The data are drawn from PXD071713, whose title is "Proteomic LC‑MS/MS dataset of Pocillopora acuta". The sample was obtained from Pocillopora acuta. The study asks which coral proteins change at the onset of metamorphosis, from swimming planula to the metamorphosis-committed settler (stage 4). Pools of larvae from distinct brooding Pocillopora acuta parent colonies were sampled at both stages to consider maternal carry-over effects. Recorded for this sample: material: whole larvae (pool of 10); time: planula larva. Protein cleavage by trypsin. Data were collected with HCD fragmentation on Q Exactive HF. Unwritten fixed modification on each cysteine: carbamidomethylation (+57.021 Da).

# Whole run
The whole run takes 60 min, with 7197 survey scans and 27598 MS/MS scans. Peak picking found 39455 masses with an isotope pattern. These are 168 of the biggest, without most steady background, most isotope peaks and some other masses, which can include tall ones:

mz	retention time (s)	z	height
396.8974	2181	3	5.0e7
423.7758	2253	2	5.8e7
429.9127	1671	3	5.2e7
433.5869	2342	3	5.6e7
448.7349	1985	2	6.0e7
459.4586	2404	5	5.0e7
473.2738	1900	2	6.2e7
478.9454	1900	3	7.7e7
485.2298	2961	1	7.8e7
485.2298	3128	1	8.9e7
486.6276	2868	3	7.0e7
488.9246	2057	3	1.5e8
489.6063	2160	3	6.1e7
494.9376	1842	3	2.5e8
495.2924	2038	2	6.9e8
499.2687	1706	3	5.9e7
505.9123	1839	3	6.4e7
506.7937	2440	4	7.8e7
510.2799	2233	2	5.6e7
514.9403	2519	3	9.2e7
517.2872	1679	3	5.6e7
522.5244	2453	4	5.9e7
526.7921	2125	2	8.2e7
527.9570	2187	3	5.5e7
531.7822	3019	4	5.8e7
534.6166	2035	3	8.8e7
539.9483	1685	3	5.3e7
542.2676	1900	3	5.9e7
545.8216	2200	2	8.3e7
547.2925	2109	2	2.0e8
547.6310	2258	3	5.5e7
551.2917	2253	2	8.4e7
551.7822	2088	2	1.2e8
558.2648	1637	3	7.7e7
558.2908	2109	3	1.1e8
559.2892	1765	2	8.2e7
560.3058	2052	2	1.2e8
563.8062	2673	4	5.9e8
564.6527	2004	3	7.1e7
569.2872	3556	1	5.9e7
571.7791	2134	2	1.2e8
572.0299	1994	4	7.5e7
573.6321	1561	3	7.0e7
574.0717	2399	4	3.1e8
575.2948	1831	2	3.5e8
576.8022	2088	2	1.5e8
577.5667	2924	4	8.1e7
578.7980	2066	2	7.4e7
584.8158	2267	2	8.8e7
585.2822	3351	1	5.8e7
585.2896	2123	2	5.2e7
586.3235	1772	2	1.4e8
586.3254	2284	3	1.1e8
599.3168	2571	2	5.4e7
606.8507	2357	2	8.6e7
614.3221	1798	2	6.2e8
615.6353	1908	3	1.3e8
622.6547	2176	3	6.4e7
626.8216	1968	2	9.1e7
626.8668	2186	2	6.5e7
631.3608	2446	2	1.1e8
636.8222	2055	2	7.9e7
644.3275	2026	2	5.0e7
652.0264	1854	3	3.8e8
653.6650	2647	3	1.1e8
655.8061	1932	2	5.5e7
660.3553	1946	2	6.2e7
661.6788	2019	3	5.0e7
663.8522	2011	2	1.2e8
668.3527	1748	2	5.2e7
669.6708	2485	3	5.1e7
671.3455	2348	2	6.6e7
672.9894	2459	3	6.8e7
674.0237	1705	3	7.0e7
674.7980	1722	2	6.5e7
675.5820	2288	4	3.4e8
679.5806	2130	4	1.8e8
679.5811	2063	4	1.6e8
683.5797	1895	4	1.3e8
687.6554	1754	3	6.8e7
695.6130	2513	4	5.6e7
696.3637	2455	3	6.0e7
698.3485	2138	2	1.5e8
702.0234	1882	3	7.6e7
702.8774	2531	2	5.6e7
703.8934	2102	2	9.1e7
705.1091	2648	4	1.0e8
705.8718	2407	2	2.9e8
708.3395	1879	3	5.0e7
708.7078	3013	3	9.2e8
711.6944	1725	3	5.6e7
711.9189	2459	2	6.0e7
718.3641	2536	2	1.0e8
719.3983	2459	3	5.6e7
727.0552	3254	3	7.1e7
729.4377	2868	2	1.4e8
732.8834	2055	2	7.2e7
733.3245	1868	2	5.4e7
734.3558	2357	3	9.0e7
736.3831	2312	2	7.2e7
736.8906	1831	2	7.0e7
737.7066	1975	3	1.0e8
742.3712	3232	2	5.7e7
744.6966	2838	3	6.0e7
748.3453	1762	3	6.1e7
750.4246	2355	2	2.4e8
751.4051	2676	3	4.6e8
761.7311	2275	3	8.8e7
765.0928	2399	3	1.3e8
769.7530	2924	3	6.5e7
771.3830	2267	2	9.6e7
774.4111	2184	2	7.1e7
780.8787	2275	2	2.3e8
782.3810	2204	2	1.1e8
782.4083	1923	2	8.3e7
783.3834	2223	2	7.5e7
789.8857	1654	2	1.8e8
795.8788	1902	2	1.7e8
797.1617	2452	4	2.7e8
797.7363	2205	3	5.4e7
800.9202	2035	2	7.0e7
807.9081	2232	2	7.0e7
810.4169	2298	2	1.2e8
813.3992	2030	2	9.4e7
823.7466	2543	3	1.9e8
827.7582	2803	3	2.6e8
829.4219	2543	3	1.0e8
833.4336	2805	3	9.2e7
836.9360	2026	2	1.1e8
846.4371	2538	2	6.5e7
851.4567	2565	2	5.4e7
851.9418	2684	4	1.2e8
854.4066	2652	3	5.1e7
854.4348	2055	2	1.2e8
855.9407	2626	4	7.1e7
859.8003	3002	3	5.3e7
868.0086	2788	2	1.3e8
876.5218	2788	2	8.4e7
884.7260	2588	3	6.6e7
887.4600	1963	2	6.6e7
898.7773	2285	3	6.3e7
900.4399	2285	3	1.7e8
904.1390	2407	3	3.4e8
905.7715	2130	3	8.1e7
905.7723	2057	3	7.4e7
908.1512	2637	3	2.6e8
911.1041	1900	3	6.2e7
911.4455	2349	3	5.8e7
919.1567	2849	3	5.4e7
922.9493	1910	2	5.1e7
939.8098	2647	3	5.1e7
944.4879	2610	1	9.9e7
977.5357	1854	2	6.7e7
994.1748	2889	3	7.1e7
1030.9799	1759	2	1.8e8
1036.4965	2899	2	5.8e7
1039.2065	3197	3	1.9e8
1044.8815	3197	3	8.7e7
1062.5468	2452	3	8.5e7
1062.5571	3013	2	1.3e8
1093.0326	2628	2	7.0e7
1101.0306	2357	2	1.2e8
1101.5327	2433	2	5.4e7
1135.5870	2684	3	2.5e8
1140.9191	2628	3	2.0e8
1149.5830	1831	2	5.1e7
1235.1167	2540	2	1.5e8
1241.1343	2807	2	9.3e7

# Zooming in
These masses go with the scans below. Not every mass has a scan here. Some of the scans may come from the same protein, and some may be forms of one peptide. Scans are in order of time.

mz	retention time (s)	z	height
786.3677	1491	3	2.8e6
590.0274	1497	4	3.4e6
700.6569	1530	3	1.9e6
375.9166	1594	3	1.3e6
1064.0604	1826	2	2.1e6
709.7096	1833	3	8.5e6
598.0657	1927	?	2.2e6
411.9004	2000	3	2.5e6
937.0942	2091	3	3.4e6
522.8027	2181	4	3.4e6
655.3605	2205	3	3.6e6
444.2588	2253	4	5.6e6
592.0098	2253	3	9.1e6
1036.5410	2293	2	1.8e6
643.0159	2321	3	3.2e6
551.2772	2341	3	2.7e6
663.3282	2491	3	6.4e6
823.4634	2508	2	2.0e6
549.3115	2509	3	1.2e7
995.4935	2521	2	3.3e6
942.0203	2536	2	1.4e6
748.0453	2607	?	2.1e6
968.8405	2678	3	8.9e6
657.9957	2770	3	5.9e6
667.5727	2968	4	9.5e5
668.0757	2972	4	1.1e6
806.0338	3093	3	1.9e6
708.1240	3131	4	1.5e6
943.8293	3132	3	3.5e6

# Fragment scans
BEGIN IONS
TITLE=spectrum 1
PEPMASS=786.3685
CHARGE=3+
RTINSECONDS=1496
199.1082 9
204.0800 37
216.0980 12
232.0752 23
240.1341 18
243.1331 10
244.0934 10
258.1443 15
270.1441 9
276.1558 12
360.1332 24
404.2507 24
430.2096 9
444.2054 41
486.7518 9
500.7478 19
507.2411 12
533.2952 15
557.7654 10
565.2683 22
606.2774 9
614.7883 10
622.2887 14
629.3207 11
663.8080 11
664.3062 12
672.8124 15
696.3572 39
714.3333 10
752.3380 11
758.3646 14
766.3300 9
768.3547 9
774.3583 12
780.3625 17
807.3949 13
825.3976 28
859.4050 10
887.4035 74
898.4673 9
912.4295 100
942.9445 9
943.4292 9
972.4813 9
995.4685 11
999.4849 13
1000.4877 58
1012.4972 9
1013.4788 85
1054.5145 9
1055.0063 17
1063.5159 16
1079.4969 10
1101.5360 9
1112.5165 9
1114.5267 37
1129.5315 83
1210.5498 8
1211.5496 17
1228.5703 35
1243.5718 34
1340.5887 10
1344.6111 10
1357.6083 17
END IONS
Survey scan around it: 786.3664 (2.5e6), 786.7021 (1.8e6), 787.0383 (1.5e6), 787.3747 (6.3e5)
Candidates, best first:
1. CAQLREELENTTSEYEKEK [0.99]
From: Heat shock protein 60 (pdam_00005769, A0A3M6UV95, Pocillopora damicornis)
Fragment matches: 204.0800 = a2+; 216.0980 = int NT; 232.0752 = b2+; 243.1331 = int EL; 244.0934 = int EN; 258.1443 = y2-H2O+; 276.1558 = y2+; 360.1332 = b3+; 404.2507 = y3+; 444.2054 = b7++; 500.7478 = b8++; 507.2411 = y8++; 533.2952 = y4+; 557.7654 = y9++; 565.2683 = b9++; 606.2774 = y10-NH3++; 614.7883 = y10++; 622.2887 = b10++; 629.3207 = b5+; 663.8080 = b11-H2O++; 664.3062 = b11-NH3++; 672.8124 = b11++; 696.3572 = y5+; 714.3333 = b12-H2O++; 758.3646 = b6+; 780.3625 = p-H2O+++; 807.3949 = y6-H2O+; 825.3976 = y6+; 859.4050 = a7+; 887.4035 = b7+; 912.4295 = y7+; 942.9445 = y15++; 995.4685 = y8-H2O+; 999.4849 = y16++; 1000.4877 = b8+; 1013.4788 = y8+; 1054.5145 = y17-H2O++; 1055.0063 = y17-NH3++; 1063.5159 = y17++; 1101.5360 = a9+; 1114.5267 = y9+; 1129.5315 = b9+; 1210.5498 = y10-H2O+; 1211.5496 = y10-NH3+; 1228.5703 = y10+; 1243.5718 = b10+; 1340.5887 = y11-NH3+; 1344.6111 = b11+; 1357.6083 = y11+

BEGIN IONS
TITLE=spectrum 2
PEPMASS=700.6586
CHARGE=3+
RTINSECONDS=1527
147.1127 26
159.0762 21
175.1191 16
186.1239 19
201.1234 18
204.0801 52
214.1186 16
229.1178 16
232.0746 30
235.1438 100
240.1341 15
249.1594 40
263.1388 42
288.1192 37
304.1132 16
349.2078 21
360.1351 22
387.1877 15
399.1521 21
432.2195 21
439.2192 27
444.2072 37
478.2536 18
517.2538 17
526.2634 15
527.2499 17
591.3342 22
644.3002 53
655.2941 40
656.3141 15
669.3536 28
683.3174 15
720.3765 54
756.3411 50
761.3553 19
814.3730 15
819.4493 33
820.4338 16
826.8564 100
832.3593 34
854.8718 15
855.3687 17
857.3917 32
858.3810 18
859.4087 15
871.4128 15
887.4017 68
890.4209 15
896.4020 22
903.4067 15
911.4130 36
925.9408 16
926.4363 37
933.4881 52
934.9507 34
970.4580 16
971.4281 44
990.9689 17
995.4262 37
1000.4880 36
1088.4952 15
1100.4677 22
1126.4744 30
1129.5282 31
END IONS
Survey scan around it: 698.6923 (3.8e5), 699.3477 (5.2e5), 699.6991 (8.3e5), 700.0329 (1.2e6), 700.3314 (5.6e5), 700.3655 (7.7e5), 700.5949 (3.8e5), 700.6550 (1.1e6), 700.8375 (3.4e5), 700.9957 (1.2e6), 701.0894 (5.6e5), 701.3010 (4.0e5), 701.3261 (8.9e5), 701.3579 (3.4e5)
Against scan 1, the neutral mass is about 257.13 Da lighter. The peaks in common include that scan's b2+, b3+, b7+, b7++, b8+ and b9+. Shifted by that mass: scan 1's y5+ to 439.2192 (y3+ here), y7+ to 655.2941 (y5+ here), y8+ to 756.3411 (y6+ here), y9+ to 857.3917 (y7+ here), y10+ to 971.4281 (y8+ here).
Candidates, best first:
1. CAQLREELENTTSEYEK [0.99]
From: Heat shock protein 60 (pdam_00005769, A0A3M6UV95, Pocillopora damicornis)
Fragment matches: 147.1127 = y1+; 204.0801 = a2+; 232.0746 = b2+; 360.1351 = b3+; 439.2192 = y3+; 444.2072 = b7++; 655.2941 = y5+; 756.3411 = y6+; 814.3730 = y13++; 857.3917 = y7+; 859.4087 = a7+; 887.4017 = b7+; 925.9408 = y15-H2O++; 926.4363 = y15-NH3++; 934.9507 = y15++; 970.4580 = y16++; 971.4281 = y8+; 1000.4880 = b8+; 1100.4677 = y9+; 1129.5282 = b9+
Another precursor seems to contribute: QKHTQAVEELNVELETTK, 3+, precursor 699.70. Ions: 349.2078 = y3+; 478.2536 = y4+; 591.3342 = y5+; 720.3765 = y6+; 819.4493 = y7+; 933.4881 = y8+

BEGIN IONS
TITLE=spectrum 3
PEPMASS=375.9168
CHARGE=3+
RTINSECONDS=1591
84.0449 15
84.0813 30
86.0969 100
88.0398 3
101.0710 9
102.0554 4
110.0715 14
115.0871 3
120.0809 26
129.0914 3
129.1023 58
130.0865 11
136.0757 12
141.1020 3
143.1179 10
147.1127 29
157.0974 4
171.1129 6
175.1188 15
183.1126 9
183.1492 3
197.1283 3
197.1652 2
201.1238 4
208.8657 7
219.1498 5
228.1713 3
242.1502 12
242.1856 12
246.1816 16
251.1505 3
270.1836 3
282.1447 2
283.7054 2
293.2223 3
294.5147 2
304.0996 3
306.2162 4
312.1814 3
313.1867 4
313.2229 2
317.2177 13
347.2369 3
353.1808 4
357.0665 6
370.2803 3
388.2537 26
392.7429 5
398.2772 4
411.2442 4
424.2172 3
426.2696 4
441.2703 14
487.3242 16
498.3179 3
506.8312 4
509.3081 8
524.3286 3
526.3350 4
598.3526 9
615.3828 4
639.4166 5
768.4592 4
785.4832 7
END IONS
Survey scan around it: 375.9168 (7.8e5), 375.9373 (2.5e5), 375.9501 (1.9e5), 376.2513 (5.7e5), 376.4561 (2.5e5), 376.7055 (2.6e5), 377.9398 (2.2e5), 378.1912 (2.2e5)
Candidates, best first:
1. LKVGLQVAAVK [0.99]
From: Heat shock protein 60 (pdam_00005769, A0A3M6UV95, Pocillopora damicornis)
Fragment matches: 84.0449 = Q-NH3 immonium; 84.0813 = K-NH3 immonium; 86.0969 = L/I immonium; 101.0710 = Q immonium; 129.1023 = y1-H2O+; 130.0865 = y1-NH3+; 143.1179 = int GL-CO; 147.1127 = y1+; 157.0974 = int VG; 171.1129 = int GL; 228.1713 = y2-H2O+; 242.1502 = int LQ; 242.1856 = b2+; 246.1816 = y2+; 270.1836 = int VGL; 317.2177 = y3+; 370.2803 = a4+; 388.2537 = y4+; 398.2772 = b4+; 487.3242 = y5+; 498.3179 = y10-NH3++; 506.8312 = y10++; 598.3526 = y6-NH3+; 615.3828 = y6+; 639.4166 = b6+; 768.4592 = y8-NH3+; 785.4832 = y8+

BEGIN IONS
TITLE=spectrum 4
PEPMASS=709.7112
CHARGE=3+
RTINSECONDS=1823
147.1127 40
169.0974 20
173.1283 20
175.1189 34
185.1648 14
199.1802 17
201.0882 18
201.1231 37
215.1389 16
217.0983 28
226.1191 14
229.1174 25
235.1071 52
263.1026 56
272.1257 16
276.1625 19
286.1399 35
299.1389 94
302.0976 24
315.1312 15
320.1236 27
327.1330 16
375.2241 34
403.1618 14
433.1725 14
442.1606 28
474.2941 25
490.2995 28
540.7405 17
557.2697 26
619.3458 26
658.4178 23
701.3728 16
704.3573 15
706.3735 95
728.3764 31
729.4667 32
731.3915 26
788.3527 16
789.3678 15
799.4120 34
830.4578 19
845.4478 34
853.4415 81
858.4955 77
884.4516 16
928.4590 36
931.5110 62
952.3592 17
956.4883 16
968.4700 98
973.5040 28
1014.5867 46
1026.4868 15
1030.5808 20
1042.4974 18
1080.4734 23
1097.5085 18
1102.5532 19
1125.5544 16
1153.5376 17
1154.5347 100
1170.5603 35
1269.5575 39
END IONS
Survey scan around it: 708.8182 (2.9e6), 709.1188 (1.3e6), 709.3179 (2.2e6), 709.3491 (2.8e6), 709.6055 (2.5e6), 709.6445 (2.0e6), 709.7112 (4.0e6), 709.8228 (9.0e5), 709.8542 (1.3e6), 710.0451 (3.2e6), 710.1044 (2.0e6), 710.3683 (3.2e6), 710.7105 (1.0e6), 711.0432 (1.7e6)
Candidates, best first:
1. KPCQTIAENAGVEAALVVEK [0.99]
From: Heat shock protein 60 (pdam_00005769, A0A3M6UV95, Pocillopora damicornis)
Fragment matches: 147.1127 = y1+; 272.1257 = int EAA; 286.1399 = int GVE; 315.1312 = int AEN; 375.2241 = y3+; 474.2941 = y4+; 557.2697 = b10++; 658.4178 = y6+; 728.3764 = b6+; 799.4120 = b7+; 858.4955 = y8+; 928.4590 = b8+; 1014.5867 = y10+; 1042.4974 = b9+; 1153.5376 = b11-NH3+; 1170.5603 = b11+

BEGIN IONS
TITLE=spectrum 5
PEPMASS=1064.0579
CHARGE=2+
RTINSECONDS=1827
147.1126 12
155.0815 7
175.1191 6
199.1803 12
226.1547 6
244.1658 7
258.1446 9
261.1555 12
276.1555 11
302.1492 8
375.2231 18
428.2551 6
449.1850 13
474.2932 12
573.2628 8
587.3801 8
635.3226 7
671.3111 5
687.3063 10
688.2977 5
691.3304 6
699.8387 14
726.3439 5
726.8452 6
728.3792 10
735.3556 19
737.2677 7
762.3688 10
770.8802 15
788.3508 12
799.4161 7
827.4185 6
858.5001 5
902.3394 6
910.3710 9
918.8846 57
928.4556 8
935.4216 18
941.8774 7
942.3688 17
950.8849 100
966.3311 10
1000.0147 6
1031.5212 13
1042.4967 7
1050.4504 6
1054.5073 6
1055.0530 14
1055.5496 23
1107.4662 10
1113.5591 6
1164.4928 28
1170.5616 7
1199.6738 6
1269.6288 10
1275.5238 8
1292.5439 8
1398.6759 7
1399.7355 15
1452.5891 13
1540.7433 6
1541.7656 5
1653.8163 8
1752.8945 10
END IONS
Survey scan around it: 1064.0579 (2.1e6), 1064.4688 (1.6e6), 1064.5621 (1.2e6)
Same neutral mass as scan 4, at another charge and at about the same time. Recurring here: scan 4's b7+, b8+, b9+, b11+, y1+, y3+, y4+ and y8+.
Candidates, best first:
1. KPCQTIAENAGVEAALVVEK [0.99]
From: Heat shock protein 60 (pdam_00005769, A0A3M6UV95, Pocillopora damicornis)
Fragment matches: 147.1126 = y1+; 226.1547 = b2+; 258.1446 = y2-H2O+; 276.1555 = y2+; 375.2231 = y3+; 474.2932 = y4+; 587.3801 = y5+; 635.3226 = b12++; 691.3304 = b13-NH3++; 699.8387 = b13++; 726.3439 = b14-H2O++; 726.8452 = b14-NH3++; 728.3792 = b6+; 735.3556 = b14++; 762.3688 = b15-NH3++; 770.8802 = b15++; 799.4161 = b7+; 827.4185 = b16++; 858.5001 = y8+; 928.4556 = b8+; 1000.0147 = y19++; 1042.4967 = b9+; 1055.0530 = p-H2O++; 1055.5496 = p-NH3++; 1170.5616 = b11+; 1199.6738 = y12+; 1269.6288 = b12+; 1398.6759 = b13+; 1399.7355 = y14+; 1540.7433 = b15+; 1653.8163 = b16+; 1752.8945 = b17+

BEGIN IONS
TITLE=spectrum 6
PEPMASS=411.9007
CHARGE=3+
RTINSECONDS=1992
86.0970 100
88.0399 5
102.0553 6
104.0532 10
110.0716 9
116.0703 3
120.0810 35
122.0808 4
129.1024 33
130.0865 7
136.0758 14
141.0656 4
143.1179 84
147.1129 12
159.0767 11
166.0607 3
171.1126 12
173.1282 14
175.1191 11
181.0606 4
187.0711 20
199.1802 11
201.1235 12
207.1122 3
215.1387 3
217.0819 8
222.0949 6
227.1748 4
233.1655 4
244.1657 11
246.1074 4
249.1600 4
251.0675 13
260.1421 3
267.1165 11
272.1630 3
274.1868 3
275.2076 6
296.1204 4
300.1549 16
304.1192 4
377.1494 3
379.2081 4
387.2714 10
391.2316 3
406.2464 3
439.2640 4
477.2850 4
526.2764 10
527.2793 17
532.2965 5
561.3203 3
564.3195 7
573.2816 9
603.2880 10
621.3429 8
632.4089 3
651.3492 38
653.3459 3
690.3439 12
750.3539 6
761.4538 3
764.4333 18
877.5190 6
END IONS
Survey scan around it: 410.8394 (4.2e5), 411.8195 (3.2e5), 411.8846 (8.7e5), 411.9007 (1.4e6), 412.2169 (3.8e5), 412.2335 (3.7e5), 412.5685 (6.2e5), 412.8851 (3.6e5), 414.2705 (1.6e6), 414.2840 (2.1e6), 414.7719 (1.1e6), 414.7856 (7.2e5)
Candidates, best first:
1. GIGELISSAMKK [0.99]
From: Heat shock protein 60 (pdam_00005769, A0A3M6UV95, Pocillopora damicornis)
Fragment matches: 86.0970 = L/I immonium; 102.0553 = E immonium; 104.0532 = M immonium; 129.1024 = y1-H2O+; 130.0865 = y1-NH3+; 141.0656 = int SA-H2O; 143.1179 = a2+; 147.1129 = y1+; 159.0767 = int SA; 171.1126 = b2+; 173.1282 = int IS-CO; 187.0711 = int GE; 199.1802 = int LI-CO; 201.1235 = int IS; 227.1748 = int LI; 246.1074 = int SSA; 260.1421 = int MK; 275.2076 = y2+; 300.1549 = int IGE; 377.1494 = int SSAM; 406.2464 = y3+; 439.2640 = y8++; 477.2850 = y4+; 532.2965 = y10++; 564.3195 = y5+; 651.3492 = y6+; 764.4333 = y7+; 877.5190 = y8+

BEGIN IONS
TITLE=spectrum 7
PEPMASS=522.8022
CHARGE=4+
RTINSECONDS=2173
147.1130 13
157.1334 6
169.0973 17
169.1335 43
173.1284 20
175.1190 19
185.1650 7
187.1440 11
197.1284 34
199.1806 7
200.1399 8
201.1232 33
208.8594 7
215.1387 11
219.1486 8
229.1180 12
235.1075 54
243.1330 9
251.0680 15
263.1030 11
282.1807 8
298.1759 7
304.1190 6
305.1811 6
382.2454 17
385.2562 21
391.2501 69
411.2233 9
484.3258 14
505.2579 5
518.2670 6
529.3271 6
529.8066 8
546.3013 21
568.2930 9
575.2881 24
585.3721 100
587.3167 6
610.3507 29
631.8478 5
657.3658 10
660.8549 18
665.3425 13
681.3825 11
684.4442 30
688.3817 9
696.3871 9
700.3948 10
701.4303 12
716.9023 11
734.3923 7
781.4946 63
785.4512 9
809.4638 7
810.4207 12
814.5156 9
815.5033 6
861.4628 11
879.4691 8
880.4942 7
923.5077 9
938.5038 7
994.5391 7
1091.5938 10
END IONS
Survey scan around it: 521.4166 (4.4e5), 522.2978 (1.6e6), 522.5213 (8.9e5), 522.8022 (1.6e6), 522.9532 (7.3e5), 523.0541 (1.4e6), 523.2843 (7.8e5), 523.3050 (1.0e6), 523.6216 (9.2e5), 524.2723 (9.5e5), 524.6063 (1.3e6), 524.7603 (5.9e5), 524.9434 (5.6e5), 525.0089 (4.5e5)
Candidates, best first:
1. KISSIQQIVPALELANAHR [0.90]
From: Heat shock protein 60 (pdam_00005769, A0A3M6UV95, Pocillopora damicornis)
Fragment matches: 175.1190 = y1+; 546.3013 = y10++; 568.2930 = y5+; 587.3167 = y11-NH3++; 681.3825 = y6+; 785.4512 = b7+; 810.4207 = y7+; 880.4942 = y16++; 923.5077 = y8+; 994.5391 = y9+; 1091.5938 = y10+

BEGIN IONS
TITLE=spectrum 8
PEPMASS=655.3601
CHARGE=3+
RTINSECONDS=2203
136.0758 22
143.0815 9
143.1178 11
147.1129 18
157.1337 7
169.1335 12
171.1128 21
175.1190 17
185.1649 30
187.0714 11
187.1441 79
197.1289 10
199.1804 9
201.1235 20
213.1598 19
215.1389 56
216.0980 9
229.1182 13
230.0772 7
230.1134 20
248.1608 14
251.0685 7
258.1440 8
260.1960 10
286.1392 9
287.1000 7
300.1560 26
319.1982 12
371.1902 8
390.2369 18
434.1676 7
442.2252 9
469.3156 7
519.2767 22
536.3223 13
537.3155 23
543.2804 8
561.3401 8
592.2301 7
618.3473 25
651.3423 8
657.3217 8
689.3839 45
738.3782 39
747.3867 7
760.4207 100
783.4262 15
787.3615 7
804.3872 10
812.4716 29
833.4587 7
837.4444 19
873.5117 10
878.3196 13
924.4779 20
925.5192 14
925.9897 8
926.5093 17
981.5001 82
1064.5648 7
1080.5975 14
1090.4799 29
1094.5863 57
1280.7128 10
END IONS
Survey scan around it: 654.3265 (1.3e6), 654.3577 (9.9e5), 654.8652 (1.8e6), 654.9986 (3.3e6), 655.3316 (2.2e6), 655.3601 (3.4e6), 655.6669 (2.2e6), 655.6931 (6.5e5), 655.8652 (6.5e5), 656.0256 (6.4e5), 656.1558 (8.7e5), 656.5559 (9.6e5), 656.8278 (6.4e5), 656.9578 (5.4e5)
Candidates, best first:
1. LGEVGEVSITKDDTLFLK [0.90]
From: Heat shock protein 60 (pdam_00005769, A0A3M6UV95, Pocillopora damicornis)
Fragment matches: 143.1178 = a2+; 147.1129 = y1+; 171.1128 = b2+; 260.1960 = y2+; 300.1560 = b3+; 390.2369 = y3-NH3+; 783.4262 = y14++; 925.9897 = y17++; 1080.5975 = y9+; 1280.7128 = y11+

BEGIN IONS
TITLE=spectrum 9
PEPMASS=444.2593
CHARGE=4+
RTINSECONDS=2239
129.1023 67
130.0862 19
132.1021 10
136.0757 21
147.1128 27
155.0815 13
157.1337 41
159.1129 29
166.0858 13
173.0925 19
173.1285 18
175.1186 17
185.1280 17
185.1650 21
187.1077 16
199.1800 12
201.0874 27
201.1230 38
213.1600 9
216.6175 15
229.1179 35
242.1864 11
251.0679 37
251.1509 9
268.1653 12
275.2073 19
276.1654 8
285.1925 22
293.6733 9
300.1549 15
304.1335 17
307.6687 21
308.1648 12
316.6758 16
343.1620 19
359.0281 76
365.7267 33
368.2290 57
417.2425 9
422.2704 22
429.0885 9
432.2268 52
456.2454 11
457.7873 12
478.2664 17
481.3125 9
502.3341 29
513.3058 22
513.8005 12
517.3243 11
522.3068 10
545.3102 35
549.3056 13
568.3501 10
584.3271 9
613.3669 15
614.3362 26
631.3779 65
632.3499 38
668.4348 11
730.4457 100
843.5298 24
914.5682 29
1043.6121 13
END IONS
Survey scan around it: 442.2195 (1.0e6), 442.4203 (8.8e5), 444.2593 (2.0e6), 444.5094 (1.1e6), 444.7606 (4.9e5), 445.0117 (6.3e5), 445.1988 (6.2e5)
Candidates, best first:
1. KGVM[Oxidation]LSVEAIVENLKK [0.99]
From: Heat shock protein 60 (pdam_00005769, A0A3M6UV95, Pocillopora damicornis)
Fragment matches: 129.1023 = y1-H2O+; 130.0862 = y1-NH3+; 147.1128 = y1+; 157.1337 = int AI-CO; 159.1129 = int SV-CO; 173.0925 = int EA-CO; 173.1285 = int LS-CO; 185.1280 = int AI; 185.1650 = int IV-CO; 187.1077 = int SV; 201.0874 = int EA; 201.1230 = int LS; 213.1600 = int IV; 216.6175 = b4++; 229.1179 = int VE; 242.1864 = int LK; 268.1653 = b3-NH3+; 275.2073 = y2+; 285.1925 = b3+; 300.1549 = int VEA; 304.1335 = int GVM[Oxidation]; 307.6687 = b6-H2O++; 308.1648 = b6-NH3++; 316.6758 = b6++; 343.1620 = int VEN; 365.7267 = y6++; 368.2290 = b4-CH4SO+; 422.2704 = y7++; 432.2268 = b4+; 456.2454 = int IVEN; 457.7873 = y8++; 481.3125 = b5-CH4SO+; 502.3341 = y4+; 513.3058 = y9-H2O++; 513.8005 = y9-NH3++; 522.3068 = y9++; 545.3102 = b5+; 549.3056 = y15+++; 613.3669 = y5-H2O+; 614.3362 = b6-H2O+; 631.3779 = y5+; 632.3499 = b6+; 730.4457 = y6+; 843.5298 = y7+; 914.5682 = y8+; 1043.6121 = y9+

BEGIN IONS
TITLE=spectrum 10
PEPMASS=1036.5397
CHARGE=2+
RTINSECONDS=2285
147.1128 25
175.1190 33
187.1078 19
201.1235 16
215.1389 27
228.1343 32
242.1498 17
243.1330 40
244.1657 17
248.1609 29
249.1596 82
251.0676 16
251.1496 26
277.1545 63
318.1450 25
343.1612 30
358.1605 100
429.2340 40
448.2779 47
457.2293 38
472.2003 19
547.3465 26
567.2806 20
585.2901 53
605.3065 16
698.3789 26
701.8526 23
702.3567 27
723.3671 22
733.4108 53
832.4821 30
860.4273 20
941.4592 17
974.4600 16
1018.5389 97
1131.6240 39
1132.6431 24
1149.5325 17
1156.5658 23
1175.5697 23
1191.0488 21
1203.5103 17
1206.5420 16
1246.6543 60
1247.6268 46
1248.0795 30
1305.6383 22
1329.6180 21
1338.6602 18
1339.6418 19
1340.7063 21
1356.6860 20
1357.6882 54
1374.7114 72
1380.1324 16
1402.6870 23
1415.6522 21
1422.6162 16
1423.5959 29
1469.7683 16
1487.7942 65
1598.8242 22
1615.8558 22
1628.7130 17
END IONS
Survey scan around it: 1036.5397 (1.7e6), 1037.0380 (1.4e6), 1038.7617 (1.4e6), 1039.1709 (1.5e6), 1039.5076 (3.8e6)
Candidates, best first:
1. LEDVQIQDLGEVGEVSITK [0.99]
From: Heat shock protein 60 (pdam_00005769, A0A3M6UV95, Pocillopora damicornis)
Fragment matches: 147.1128 = y1+; 187.1078 = int VS; 201.1235 = int SI; 215.1389 = a2+; 228.1343 = int VQ; 242.1498 = int QI; 243.1330 = b2+; 248.1609 = y2+; 343.1612 = int DVQ; 358.1605 = b3+; 429.2340 = a4+; 448.2779 = y4+; 457.2293 = b4+; 547.3465 = y5+; 567.2806 = b5-H2O+; 585.2901 = b5+; 698.3789 = b6+; 733.4108 = y7+; 832.4821 = y8+; 941.4592 = b8+; 1018.5389 = y10+; 1131.6240 = y11+; 1246.6543 = y12+; 1357.6882 = y13-NH3+; 1374.7114 = y13+; 1487.7942 = y14+; 1598.8242 = y15-NH3+; 1615.8558 = y15+

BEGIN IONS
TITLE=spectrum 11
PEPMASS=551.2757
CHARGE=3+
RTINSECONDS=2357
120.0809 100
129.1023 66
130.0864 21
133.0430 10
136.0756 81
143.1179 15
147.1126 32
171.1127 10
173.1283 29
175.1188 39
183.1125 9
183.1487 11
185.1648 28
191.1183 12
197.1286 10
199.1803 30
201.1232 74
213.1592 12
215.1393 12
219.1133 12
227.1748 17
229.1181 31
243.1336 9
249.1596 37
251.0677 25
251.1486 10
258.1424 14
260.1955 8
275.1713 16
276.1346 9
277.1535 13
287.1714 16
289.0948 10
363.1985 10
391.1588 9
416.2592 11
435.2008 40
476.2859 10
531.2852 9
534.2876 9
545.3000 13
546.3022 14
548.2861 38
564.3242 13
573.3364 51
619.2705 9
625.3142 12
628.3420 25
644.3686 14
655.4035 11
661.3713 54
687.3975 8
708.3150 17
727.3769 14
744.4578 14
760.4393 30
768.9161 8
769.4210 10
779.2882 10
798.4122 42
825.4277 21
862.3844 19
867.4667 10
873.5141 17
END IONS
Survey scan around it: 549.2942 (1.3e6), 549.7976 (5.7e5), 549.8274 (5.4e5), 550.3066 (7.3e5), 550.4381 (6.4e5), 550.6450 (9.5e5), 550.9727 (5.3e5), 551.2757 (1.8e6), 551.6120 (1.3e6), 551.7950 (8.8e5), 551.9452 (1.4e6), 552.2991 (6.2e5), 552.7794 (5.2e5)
Candidates, best first:
1. VEFQDCLVLLCQK [0.99]
From: Heat shock protein 60 (pdam_00005769, A0A3M6UV95, Pocillopora damicornis)
Fragment matches: 120.0809 = F immonium; 129.1023 = y1-H2O+; 130.0864 = y1-NH3+; 133.0430 = C(cam) immonium; 147.1126 = y1+; 201.1232 = a2+; 229.1181 = b2+; 258.1424 = y2-NH3+; 275.1713 = y2+; 391.1588 = int FQD; 435.2008 = y3+; 548.2861 = y4+; 619.2705 = b5+; 661.3713 = y5+; 760.4393 = y6+; 873.5141 = y7+

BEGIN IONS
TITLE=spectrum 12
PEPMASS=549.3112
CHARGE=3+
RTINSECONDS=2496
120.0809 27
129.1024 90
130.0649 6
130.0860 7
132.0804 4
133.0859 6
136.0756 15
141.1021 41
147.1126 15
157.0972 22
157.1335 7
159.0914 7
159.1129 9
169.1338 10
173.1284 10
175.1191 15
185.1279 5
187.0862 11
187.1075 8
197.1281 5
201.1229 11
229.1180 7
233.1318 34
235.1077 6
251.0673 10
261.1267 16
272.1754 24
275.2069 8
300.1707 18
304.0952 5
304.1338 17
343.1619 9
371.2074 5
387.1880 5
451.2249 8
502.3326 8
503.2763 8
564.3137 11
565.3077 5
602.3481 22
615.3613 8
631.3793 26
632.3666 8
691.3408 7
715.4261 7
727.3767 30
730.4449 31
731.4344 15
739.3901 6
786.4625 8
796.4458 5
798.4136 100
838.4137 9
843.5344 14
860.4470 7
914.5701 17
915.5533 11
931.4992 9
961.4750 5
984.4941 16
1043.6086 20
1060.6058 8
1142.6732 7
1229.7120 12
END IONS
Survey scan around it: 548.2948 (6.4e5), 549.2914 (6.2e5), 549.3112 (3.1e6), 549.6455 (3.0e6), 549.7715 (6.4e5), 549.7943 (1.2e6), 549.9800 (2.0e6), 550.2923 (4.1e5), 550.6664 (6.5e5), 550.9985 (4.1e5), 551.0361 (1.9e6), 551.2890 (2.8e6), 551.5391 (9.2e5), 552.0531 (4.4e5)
Against scan 9, this peptide measures about 128.10 Da lighter. Shared peaks include that scan's y1+, y2+, y4+, y5+, y6+, y7+, y8+ and y9+. Moved by the same mass: that scan's b3+ to 157.0972 (b2+ here), b4+ to 304.1338 (b3+ here).
Candidates, best first:
1. GVM[Oxidation]LSVEAIVENLKK [0.99]
From: Heat shock protein 60 (pdam_00005769, A0A3M6UV95, Pocillopora damicornis)
Fragment matches: 129.1024 = a2+; 130.0860 = y1-NH3+; 147.1126 = y1+; 157.0972 = b2+; 275.2069 = y2+; 304.1338 = b3+; 343.1619 = int VEN; 387.1880 = int SVEA; 502.3326 = y4+; 615.3613 = y11++; 631.3793 = y5+; 730.4449 = y6+; 843.5344 = y7+; 914.5701 = y8+; 1043.6086 = y9+; 1142.6732 = y10+; 1229.7120 = y11+
Another precursor seems to contribute: LWAYLFER, 2+, precursor 549.29. Ions: 175.1191 = y1+; 300.1707 = b2+; 371.2074 = b3+; 564.3137 = y4+; 727.3767 = y5+; 798.4136 = y6+; 984.4941 = y7+

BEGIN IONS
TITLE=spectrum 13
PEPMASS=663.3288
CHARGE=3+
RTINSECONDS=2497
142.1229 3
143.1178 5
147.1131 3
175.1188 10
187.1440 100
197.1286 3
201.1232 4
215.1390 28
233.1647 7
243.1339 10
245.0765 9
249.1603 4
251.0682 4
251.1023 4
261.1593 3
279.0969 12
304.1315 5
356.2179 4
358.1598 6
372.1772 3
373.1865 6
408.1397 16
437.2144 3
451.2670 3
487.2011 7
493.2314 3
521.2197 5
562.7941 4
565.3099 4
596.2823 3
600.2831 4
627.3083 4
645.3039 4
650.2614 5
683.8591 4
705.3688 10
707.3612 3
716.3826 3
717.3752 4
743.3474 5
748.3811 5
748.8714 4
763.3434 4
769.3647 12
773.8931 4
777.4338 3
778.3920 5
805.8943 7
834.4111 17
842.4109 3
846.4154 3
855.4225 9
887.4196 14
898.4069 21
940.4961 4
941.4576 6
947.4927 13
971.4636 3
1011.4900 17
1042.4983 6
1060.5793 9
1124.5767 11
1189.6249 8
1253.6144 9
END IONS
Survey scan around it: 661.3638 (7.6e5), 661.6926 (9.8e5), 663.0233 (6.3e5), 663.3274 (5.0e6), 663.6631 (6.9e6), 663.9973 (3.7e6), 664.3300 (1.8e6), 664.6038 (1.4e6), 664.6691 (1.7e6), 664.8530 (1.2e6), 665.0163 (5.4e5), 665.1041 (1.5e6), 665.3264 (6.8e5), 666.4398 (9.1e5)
Candidates, best first:
1. TLYDELELIEGM[Oxidation]KFDR [0.99]
From: Heat shock protein 60 (pdam_00005769, A0A3M6UV95, Pocillopora damicornis)
Fragment matches: 175.1188 = y1+; 187.1440 = a2+; 197.1286 = b2-H2O+; 215.1390 = b2+; 243.1339 = int EL; 245.0765 = int DE; 251.1023 = int YD-CO; 279.0969 = int YD; 356.2179 = int LEL; 358.1598 = int DEL; 372.1772 = int ELE; 408.1397 = int YDE; 437.2144 = y3+; 487.2011 = int DELE; 493.2314 = b4+; 562.7941 = y9++; 565.3099 = y4+; 627.3083 = y10++; 683.8591 = y11++; 705.3688 = y6-CH4SO+; 716.3826 = y12-CH4SO++; 748.3811 = y12++; 769.3647 = y6+; 773.8931 = y13-CH4SO++; 805.8943 = y13++; 834.4111 = y7-CH4SO+; 855.4225 = y14-CH4SO++; 887.4196 = y14++; 898.4069 = y7+; 947.4927 = y8-CH4SO+; 1011.4900 = y8+; 1060.5793 = y9-CH4SO+; 1124.5767 = y9+; 1189.6249 = y10-CH4SO+; 1253.6144 = y10+

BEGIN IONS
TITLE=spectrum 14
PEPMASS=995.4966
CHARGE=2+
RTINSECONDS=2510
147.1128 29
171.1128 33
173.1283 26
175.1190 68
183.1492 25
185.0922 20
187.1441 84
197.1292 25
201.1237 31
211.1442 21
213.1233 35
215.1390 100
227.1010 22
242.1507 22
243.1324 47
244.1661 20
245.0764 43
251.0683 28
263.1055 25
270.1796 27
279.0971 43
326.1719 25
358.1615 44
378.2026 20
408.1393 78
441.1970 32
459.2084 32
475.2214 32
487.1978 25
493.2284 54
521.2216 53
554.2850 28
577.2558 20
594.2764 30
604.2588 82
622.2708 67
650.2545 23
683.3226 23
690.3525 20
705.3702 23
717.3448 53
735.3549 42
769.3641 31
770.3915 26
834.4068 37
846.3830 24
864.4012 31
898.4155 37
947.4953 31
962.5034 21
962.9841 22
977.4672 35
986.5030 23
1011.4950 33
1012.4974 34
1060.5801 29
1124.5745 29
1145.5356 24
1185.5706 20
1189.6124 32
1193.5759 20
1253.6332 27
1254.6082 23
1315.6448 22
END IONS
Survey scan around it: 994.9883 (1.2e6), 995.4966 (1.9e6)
Candidates, best first:
1. TLYDELELIEGM[Oxidation]KFDR as its M+2 isotope [0.99]
From: Heat shock protein 60 (pdam_00005769, A0A3M6UV95, Pocillopora damicornis)
Fragment matches: 175.1190 = y1+; 187.1441 = a2+; 197.1292 = b2-H2O+; 215.1390 = b2+; 243.1324 = int EL; 245.0764 = int DE; 279.0971 = int YD; 358.1615 = int DEL; 378.2026 = b3+; 408.1393 = int YDE; 475.2214 = b4-H2O+; 493.2284 = b4+; 521.2216 = int LYDE; 554.2850 = y9-NH3++; 594.2764 = a5+; 604.2588 = b5-H2O+; 622.2708 = b5+; 705.3702 = y6-CH4SO+; 717.3448 = b6-H2O+; 735.3549 = b6+; 769.3641 = y6+; 834.4068 = y7-CH4SO+; 846.3830 = b7-H2O+; 864.4012 = b7+; 898.4155 = y7+; 947.4953 = y8-CH4SO+; 1011.4950 = y8+; 1012.4974 = y8+ 13C; 1060.5801 = y9-CH4SO+; 1124.5745 = y9+; 1253.6332 = y10+

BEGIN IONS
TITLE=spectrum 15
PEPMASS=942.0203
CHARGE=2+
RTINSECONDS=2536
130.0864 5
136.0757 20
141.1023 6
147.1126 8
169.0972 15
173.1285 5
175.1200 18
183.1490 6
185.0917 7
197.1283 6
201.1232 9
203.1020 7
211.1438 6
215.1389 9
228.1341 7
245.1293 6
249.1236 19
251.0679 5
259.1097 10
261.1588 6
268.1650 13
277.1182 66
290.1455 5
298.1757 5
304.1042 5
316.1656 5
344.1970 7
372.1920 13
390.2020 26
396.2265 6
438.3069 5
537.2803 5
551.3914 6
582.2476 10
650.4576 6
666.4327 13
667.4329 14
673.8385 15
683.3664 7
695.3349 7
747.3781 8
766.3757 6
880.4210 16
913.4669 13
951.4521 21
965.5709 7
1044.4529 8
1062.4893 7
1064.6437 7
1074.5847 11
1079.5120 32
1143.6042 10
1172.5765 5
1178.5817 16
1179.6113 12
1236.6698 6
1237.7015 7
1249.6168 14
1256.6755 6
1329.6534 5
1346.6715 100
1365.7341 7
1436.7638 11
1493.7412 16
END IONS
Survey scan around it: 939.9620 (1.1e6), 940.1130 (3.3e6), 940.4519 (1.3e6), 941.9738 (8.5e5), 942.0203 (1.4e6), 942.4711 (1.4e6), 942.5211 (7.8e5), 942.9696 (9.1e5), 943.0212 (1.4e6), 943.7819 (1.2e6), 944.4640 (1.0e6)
Candidates, best first:
1. KPLVIVAEDVDGEALTTL [0.90]
From: Heat shock protein 60 (pdam_00005769, A0A3M6UV95, Pocillopora damicornis)
Fragment matches: 215.1389 = y2-H2O+; 438.3069 = b4+; 551.3914 = b5+; 650.4576 = b6+; 683.3664 = b13++; 965.5709 = b9+; 1064.6437 = b10+; 1236.6698 = b12+; 1365.7341 = b13+; 1436.7638 = b14+

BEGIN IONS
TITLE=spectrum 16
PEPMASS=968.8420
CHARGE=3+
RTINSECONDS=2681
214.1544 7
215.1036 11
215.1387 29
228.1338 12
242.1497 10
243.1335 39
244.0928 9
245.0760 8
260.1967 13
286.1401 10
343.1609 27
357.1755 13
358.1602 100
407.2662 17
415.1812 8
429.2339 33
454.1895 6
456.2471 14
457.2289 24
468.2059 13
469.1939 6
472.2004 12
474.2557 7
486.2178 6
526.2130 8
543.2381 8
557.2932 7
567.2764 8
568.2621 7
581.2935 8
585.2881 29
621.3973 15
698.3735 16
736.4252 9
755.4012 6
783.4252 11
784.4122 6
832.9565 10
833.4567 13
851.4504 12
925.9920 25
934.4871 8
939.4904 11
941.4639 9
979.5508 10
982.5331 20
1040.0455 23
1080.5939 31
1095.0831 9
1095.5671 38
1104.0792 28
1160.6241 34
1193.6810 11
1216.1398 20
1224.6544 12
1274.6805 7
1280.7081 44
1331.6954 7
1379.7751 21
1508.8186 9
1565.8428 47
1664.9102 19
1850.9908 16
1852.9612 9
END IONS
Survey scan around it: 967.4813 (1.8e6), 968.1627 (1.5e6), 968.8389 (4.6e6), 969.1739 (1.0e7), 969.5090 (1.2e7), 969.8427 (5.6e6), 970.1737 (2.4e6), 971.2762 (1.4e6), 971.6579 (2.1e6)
Against scan 10, this peptide measures about 832.44 Da heavier. The peaks in common include that scan's b2+, b3+, b4+, b5+, b6+ and b8+. Moved by the same mass: that scan's y1+ to 979.5508 (y8+ here), y2+ to 1080.5939 (y9+ here), y4+ to 1280.7081 (y11+ here), y5+ to 1379.7751 (y12+ here), y7+ to 1565.8428 (y14+ here).
Candidates, best first:
1. LEDVQIQDLGEVGEVSITKDDTLFLK [0.99]
From: Heat shock protein 60 (pdam_00005769, A0A3M6UV95, Pocillopora damicornis)
Fragment matches: 214.1544 = int QI-CO; 215.1036 = int DV; 215.1387 = a2+; 228.1338 = int VQ; 242.1497 = int QI; 243.1335 = b2+; 244.0928 = int QD; 245.0760 = int ED; 260.1967 = y2+; 286.1401 = int DLG; 343.1609 = int DVQ; 357.1755 = int IQD; 358.1602 = b3+; 407.2662 = y3+; 415.1812 = int DLGE; 429.2339 = a4+; 456.2471 = int DVQI; 457.2289 = b4+; 472.2004 = int EDVQ; 557.2932 = a5+; 567.2764 = b5-H2O+; 568.2621 = b5-NH3+; 585.2881 = b5+; 621.3973 = y5+; 698.3735 = b6+; 736.4252 = y6+; 783.4252 = y14++; 832.9565 = y15++; 833.4567 = y15++ 13C; 851.4504 = y7+; 925.9920 = y17++; 941.4639 = b8+; 979.5508 = y8+; 982.5331 = y18++; 1040.0455 = y19++; 1080.5939 = y9+; 1095.5671 = y20-NH3++; 1104.0792 = y20++; 1160.6241 = y21++; 1193.6810 = y10+; 1216.1398 = y22-NH3++; 1224.6544 = y22++; 1280.7081 = y11+; 1331.6954 = y24++; 1379.7751 = y12+; 1508.8186 = y13+; 1565.8428 = y14+; 1664.9102 = y15+; 1850.9908 = y17+

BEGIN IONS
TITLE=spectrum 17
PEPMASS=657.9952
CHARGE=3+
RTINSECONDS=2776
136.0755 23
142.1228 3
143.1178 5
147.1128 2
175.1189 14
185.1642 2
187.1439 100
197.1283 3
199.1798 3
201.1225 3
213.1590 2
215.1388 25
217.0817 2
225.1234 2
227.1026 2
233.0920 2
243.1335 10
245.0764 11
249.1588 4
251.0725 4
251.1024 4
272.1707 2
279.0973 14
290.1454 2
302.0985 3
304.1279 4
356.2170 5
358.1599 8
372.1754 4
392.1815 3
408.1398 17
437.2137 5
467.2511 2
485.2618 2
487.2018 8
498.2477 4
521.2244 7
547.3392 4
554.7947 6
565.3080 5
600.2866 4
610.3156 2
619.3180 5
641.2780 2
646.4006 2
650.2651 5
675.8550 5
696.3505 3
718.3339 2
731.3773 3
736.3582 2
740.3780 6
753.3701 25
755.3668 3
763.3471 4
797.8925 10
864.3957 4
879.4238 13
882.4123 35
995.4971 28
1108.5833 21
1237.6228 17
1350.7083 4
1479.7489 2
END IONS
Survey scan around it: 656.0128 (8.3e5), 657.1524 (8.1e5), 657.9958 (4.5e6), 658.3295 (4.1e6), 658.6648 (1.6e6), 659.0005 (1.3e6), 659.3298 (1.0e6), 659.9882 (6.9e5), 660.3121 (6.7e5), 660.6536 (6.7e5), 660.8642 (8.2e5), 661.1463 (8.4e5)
Against scan 13, this peptide measures about 16.00 Da lighter. The peaks in common include that scan's b2+, y1+, y3+ and y4+. Moved by the same mass, divided by the ion's charge: that scan's y6+ to 753.3701, y7+ to 882.4123, y8+ to 995.4971, y9+ to 1108.5833, y9++ to 554.7947.
Candidates, best first:
1. TLYDELELIEGMKFDR [0.99]
From: Heat shock protein 60 (pdam_00005769, A0A3M6UV95, Pocillopora damicornis)
Fragment matches: 136.0755 = Y immonium; 175.1189 = y1+; 187.1439 = a2+; 197.1283 = b2-H2O+; 215.1388 = b2+; 217.0817 = int DE-CO; 225.1234 = int EL-H2O; 243.1335 = int EL; 245.0764 = int DE; 251.1024 = int YD-CO; 279.0973 = int YD; 290.1454 = y2+; 356.2170 = int LEL; 358.1599 = int DEL; 372.1754 = int ELE; 392.1815 = int LYD; 408.1398 = int YDE; 437.2137 = y3+; 485.2618 = int ELEL; 487.2018 = int DELE; 498.2477 = y8++; 521.2244 = int LYDE; 554.7947 = y9++; 565.3080 = y4+; 610.3156 = y10-H2O++; 619.3180 = y10++; 675.8550 = y11++; 696.3505 = y5+; 731.3773 = y12-H2O++; 740.3780 = y12++; 753.3701 = y6+; 797.8925 = y13++; 864.3957 = b7+; 879.4238 = y14++; 882.4123 = y7+; 995.4971 = y8+; 1108.5833 = y9+; 1237.6228 = y10+; 1350.7083 = y11+; 1479.7489 = y12+

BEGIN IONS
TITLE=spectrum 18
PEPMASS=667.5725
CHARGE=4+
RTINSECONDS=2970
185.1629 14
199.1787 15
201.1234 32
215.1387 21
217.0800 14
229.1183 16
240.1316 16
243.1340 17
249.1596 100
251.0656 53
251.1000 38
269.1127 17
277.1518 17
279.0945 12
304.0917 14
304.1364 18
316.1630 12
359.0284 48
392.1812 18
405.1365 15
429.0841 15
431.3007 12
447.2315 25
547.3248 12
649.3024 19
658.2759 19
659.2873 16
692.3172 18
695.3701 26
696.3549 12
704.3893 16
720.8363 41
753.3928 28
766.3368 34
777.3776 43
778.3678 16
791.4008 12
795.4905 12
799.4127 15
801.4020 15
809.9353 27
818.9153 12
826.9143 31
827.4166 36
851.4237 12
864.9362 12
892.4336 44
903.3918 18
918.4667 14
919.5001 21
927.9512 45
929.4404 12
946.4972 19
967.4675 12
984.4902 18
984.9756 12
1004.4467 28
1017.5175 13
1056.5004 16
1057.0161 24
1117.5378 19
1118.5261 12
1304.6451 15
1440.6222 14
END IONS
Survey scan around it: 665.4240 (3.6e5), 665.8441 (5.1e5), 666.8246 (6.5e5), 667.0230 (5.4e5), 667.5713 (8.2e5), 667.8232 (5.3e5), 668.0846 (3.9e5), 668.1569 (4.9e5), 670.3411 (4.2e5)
Candidates, best first:
1. YIDYGSLAMVIGHEITHGFDSQGR as its M+1 isotope [0.99]
From: Peptidase M13 C-terminal domain-containing protein (pdam_00014945, A0A3M6TPG1, Pocillopora damicornis)
Fragment matches: 249.1596 = a2+; 277.1518 = b2+; 392.1812 = b3+; 447.2315 = y4+; 692.3172 = y12++; 720.8363 = y13++; 766.3368 = y7+; 777.3776 = y14++; 826.9143 = y15++; 827.4166 = y15++ 13C; 892.4336 = y16++; 903.3918 = y8+; 927.9512 = y17++; 984.4902 = y18++; 1004.4467 = y9+; 1056.5004 = y20++; 1117.5378 = y10+

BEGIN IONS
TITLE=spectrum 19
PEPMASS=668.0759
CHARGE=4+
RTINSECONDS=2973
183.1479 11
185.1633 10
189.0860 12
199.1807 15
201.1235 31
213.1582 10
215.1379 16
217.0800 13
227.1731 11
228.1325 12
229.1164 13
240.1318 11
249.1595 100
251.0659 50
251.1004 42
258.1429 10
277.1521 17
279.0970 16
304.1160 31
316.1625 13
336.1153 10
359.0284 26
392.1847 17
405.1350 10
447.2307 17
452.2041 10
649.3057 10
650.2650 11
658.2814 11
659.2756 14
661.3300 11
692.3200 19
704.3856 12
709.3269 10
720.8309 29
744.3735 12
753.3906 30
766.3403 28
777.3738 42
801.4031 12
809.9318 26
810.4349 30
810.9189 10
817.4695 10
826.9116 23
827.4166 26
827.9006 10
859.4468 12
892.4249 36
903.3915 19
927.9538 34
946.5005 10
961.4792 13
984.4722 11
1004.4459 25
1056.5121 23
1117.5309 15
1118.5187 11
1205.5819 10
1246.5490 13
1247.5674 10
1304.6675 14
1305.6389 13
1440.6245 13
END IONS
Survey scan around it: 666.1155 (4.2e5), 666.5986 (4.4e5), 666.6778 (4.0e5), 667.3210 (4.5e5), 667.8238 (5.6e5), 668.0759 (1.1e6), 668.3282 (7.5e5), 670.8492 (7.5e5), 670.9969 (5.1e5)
Candidates, best first:
1. YIDYGSLAMVIGHEITHGFDSQGR as its M+3 isotope [0.99]
From: Peptidase M13 C-terminal domain-containing protein (pdam_00014945, A0A3M6TPG1, Pocillopora damicornis)
Fragment matches: 240.1318 = int GSL-H2O; 249.1595 = a2+; 258.1429 = int GSL; 277.1521 = b2+; 336.1153 = int DYG; 392.1847 = b3+; 447.2307 = y4+; 452.2041 = y8++; 692.3200 = y12++; 709.3269 = y6+; 720.8309 = y13++; 766.3403 = y7+; 777.3738 = y14++; 826.9116 = y15++; 827.4166 = y15++ 13C; 892.4249 = y16++; 903.3915 = y8+; 927.9538 = y17++; 984.4722 = y18++; 1004.4459 = y9+; 1056.5121 = y20++; 1117.5309 = y10+; 1440.6245 = y13+

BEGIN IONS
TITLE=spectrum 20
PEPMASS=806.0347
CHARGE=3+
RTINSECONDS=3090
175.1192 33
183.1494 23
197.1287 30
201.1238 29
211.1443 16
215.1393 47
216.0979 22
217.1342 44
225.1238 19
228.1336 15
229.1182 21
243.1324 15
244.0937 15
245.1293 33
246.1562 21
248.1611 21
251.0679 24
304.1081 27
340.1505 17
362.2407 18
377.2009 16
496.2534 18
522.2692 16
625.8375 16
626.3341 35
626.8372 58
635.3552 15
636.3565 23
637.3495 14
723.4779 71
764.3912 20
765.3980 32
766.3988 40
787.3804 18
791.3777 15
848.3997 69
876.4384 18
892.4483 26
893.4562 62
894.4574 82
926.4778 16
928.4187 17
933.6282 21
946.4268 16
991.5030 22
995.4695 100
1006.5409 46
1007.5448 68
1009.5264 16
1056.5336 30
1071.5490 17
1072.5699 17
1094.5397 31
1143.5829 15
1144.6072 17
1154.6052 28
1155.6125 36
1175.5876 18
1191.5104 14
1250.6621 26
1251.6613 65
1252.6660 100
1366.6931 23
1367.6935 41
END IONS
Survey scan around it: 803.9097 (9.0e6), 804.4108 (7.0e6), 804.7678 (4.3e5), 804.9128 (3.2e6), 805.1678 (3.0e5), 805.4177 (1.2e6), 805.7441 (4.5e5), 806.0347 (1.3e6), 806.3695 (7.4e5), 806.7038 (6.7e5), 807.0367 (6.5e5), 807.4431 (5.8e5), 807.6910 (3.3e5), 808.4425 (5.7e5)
Candidates, best first:
1. NTLQDMATAMGGMVFGDDALETK [0.90]
From: Heat shock protein 60 (pdam_00005769, A0A3M6UV95, Pocillopora damicornis)
Fragment matches: 216.0979 = b2+; 248.1611 = y2+; 377.2009 = y3+; 791.3777 = y7+; 848.3997 = y8+; 928.4187 = b9-H2O+; 946.4268 = b9+; 995.4695 = y9+; 1094.5397 = y10+; 1191.5104 = b12+

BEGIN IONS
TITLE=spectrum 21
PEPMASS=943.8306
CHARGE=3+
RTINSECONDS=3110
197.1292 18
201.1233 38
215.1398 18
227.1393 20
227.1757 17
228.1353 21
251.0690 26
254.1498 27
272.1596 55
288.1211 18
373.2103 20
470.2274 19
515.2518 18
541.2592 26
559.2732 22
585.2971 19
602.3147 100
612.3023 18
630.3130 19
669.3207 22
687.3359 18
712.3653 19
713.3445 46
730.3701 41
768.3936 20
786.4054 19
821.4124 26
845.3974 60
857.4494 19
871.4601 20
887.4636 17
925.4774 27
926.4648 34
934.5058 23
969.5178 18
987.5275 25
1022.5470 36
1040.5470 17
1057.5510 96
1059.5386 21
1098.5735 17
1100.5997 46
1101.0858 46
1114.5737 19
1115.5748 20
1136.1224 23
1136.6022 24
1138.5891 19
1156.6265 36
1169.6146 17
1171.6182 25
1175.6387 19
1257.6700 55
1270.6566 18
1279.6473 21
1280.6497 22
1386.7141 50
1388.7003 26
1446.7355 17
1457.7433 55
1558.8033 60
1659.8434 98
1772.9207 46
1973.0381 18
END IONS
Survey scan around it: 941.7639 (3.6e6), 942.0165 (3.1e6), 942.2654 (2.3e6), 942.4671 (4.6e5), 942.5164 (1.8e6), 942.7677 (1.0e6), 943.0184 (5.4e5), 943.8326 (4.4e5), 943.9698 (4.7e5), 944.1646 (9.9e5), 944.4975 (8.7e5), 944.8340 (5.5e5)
Candidates, best first:
1. TAVTDAAGVASLLTTAETVIVDQPKDDK [0.98]
From: Heat shock protein 60 (pdam_00005769, A0A3M6UV95, Pocillopora damicornis)
Fragment matches: 197.1292 = int LT-H2O; 201.1233 = int VT; 215.1398 = int LT; 227.1757 = int LL; 228.1353 = int AGV; 254.1498 = b3-H2O+; 272.1596 = b3+; 288.1211 = int TDA; 373.2103 = b4+; 470.2274 = b5-H2O+; 541.2592 = b6-H2O+; 559.2732 = b6+; 585.2971 = y5-NH3+; 602.3147 = y5+; 612.3023 = b7-H2O+; 630.3130 = b7+; 669.3207 = b8-H2O+; 687.3359 = b8+; 712.3653 = y6-H2O+; 713.3445 = y6-NH3+; 730.3701 = y6+; 768.3936 = b9-H2O+; 786.4054 = b9+; 821.4124 = y15-H2O++; 845.3974 = y7+; 857.4494 = b10+; 926.4648 = b11-H2O+; 934.5058 = y17-H2O++; 1022.5470 = y19++; 1057.5510 = b12+; 1100.5997 = y21++; 1136.1224 = y22++; 1138.5891 = y10-H2O+; 1156.6265 = y10+; 1171.6182 = y23++; 1257.6700 = y11+; 1270.6566 = y25-H2O++; 1279.6473 = y25++; 1386.7141 = y12+; 1457.7433 = y13+; 1558.8033 = y14+; 1659.8434 = y15+; 1772.9207 = b19+; 1973.0381 = y18+

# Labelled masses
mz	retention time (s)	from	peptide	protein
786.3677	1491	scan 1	CAQLREELENTTSEYEKEK	Heat shock protein 60 (A0A3M6UV95)
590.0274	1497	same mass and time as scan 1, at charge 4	CAQLREELENTTSEYEKEK	Heat shock protein 60 (A0A3M6UV95)
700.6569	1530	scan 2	CAQLREELENTTSEYEK	Heat shock protein 60 (A0A3M6UV95)
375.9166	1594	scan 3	LKVGLQVAAVK	Heat shock protein 60 (A0A3M6UV95)
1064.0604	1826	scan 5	KPCQTIAENAGVEAALVVEK	Heat shock protein 60 (A0A3M6UV95)
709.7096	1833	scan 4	KPCQTIAENAGVEAALVVEK	Heat shock protein 60 (A0A3M6UV95)
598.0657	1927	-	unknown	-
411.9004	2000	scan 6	GIGELISSAMKK	Heat shock protein 60 (A0A3M6UV95)
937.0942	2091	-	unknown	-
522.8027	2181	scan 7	KISSIQQIVPALELANAHR	Heat shock protein 60 (A0A3M6UV95)
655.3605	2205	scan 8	LGEVGEVSITKDDTLFLK	Heat shock protein 60 (A0A3M6UV95)
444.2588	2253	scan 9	KGVM[Oxidation]LSVEAIVENLKK	Heat shock protein 60 (A0A3M6UV95)
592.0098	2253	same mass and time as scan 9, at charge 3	KGVM[Oxidation]LSVEAIVENLKK	Heat shock protein 60 (A0A3M6UV95)
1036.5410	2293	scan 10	LEDVQIQDLGEVGEVSITK	Heat shock protein 60 (A0A3M6UV95)
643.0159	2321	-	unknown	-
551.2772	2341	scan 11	VEFQDCLVLLCQK	Heat shock protein 60 (A0A3M6UV95)
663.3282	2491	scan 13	TLYDELELIEGM[Oxidation]KFDR	Heat shock protein 60 (A0A3M6UV95)
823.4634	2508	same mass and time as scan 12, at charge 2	GVM[Oxidation]LSVEAIVENLKK	Heat shock protein 60 (A0A3M6UV95)
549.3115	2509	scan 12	GVM[Oxidation]LSVEAIVENLKK	Heat shock protein 60 (A0A3M6UV95)
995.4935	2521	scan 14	TLYDELELIEGM[Oxidation]KFDR as its M+2 isotope	Heat shock protein 60 (A0A3M6UV95)
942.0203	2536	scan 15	KPLVIVAEDVDGEALTTL	Heat shock protein 60 (A0A3M6UV95)
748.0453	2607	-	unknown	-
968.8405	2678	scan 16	LEDVQIQDLGEVGEVSITKDDTLFLK	Heat shock protein 60 (A0A3M6UV95)
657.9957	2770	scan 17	TLYDELELIEGMKFDR	Heat shock protein 60 (A0A3M6UV95)
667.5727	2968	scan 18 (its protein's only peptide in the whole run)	YIDYGSLAMVIGHEITHGFDSQGR as its M+1 isotope	Peptidase M13 C-terminal domain-containing protein (A0A3M6TPG1) (rests on one peptide)
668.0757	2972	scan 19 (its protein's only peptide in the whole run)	YIDYGSLAMVIGHEITHGFDSQGR as its M+3 isotope	Peptidase M13 C-terminal domain-containing protein (A0A3M6TPG1) (rests on one peptide)
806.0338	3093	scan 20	NTLQDMATAMGGMVFGDDALETK	Heat shock protein 60 (A0A3M6UV95)
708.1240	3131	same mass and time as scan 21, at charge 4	TAVTDAAGVASLLTTAETVIVDQPKDDK	Heat shock protein 60 (A0A3M6UV95)
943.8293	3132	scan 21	TAVTDAAGVASLLTTAETVIVDQPKDDK	Heat shock protein 60 (A0A3M6UV95)

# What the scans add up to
- Scans 1, 2, 3, 4, 5, 6, 7, 8, 9, 10, 11, 12, 13, 14, 15, 16, 17, 20 and 21: 16 peptides of Heat shock protein 60 (pdam_00005769, A0A3M6UV95, Pocillopora damicornis). These scans cover residues 152-167, 191-202, 216-231, 247-296, 301-311, 321-369, 381-399, 484-503 and 537-564 of its 591 residues.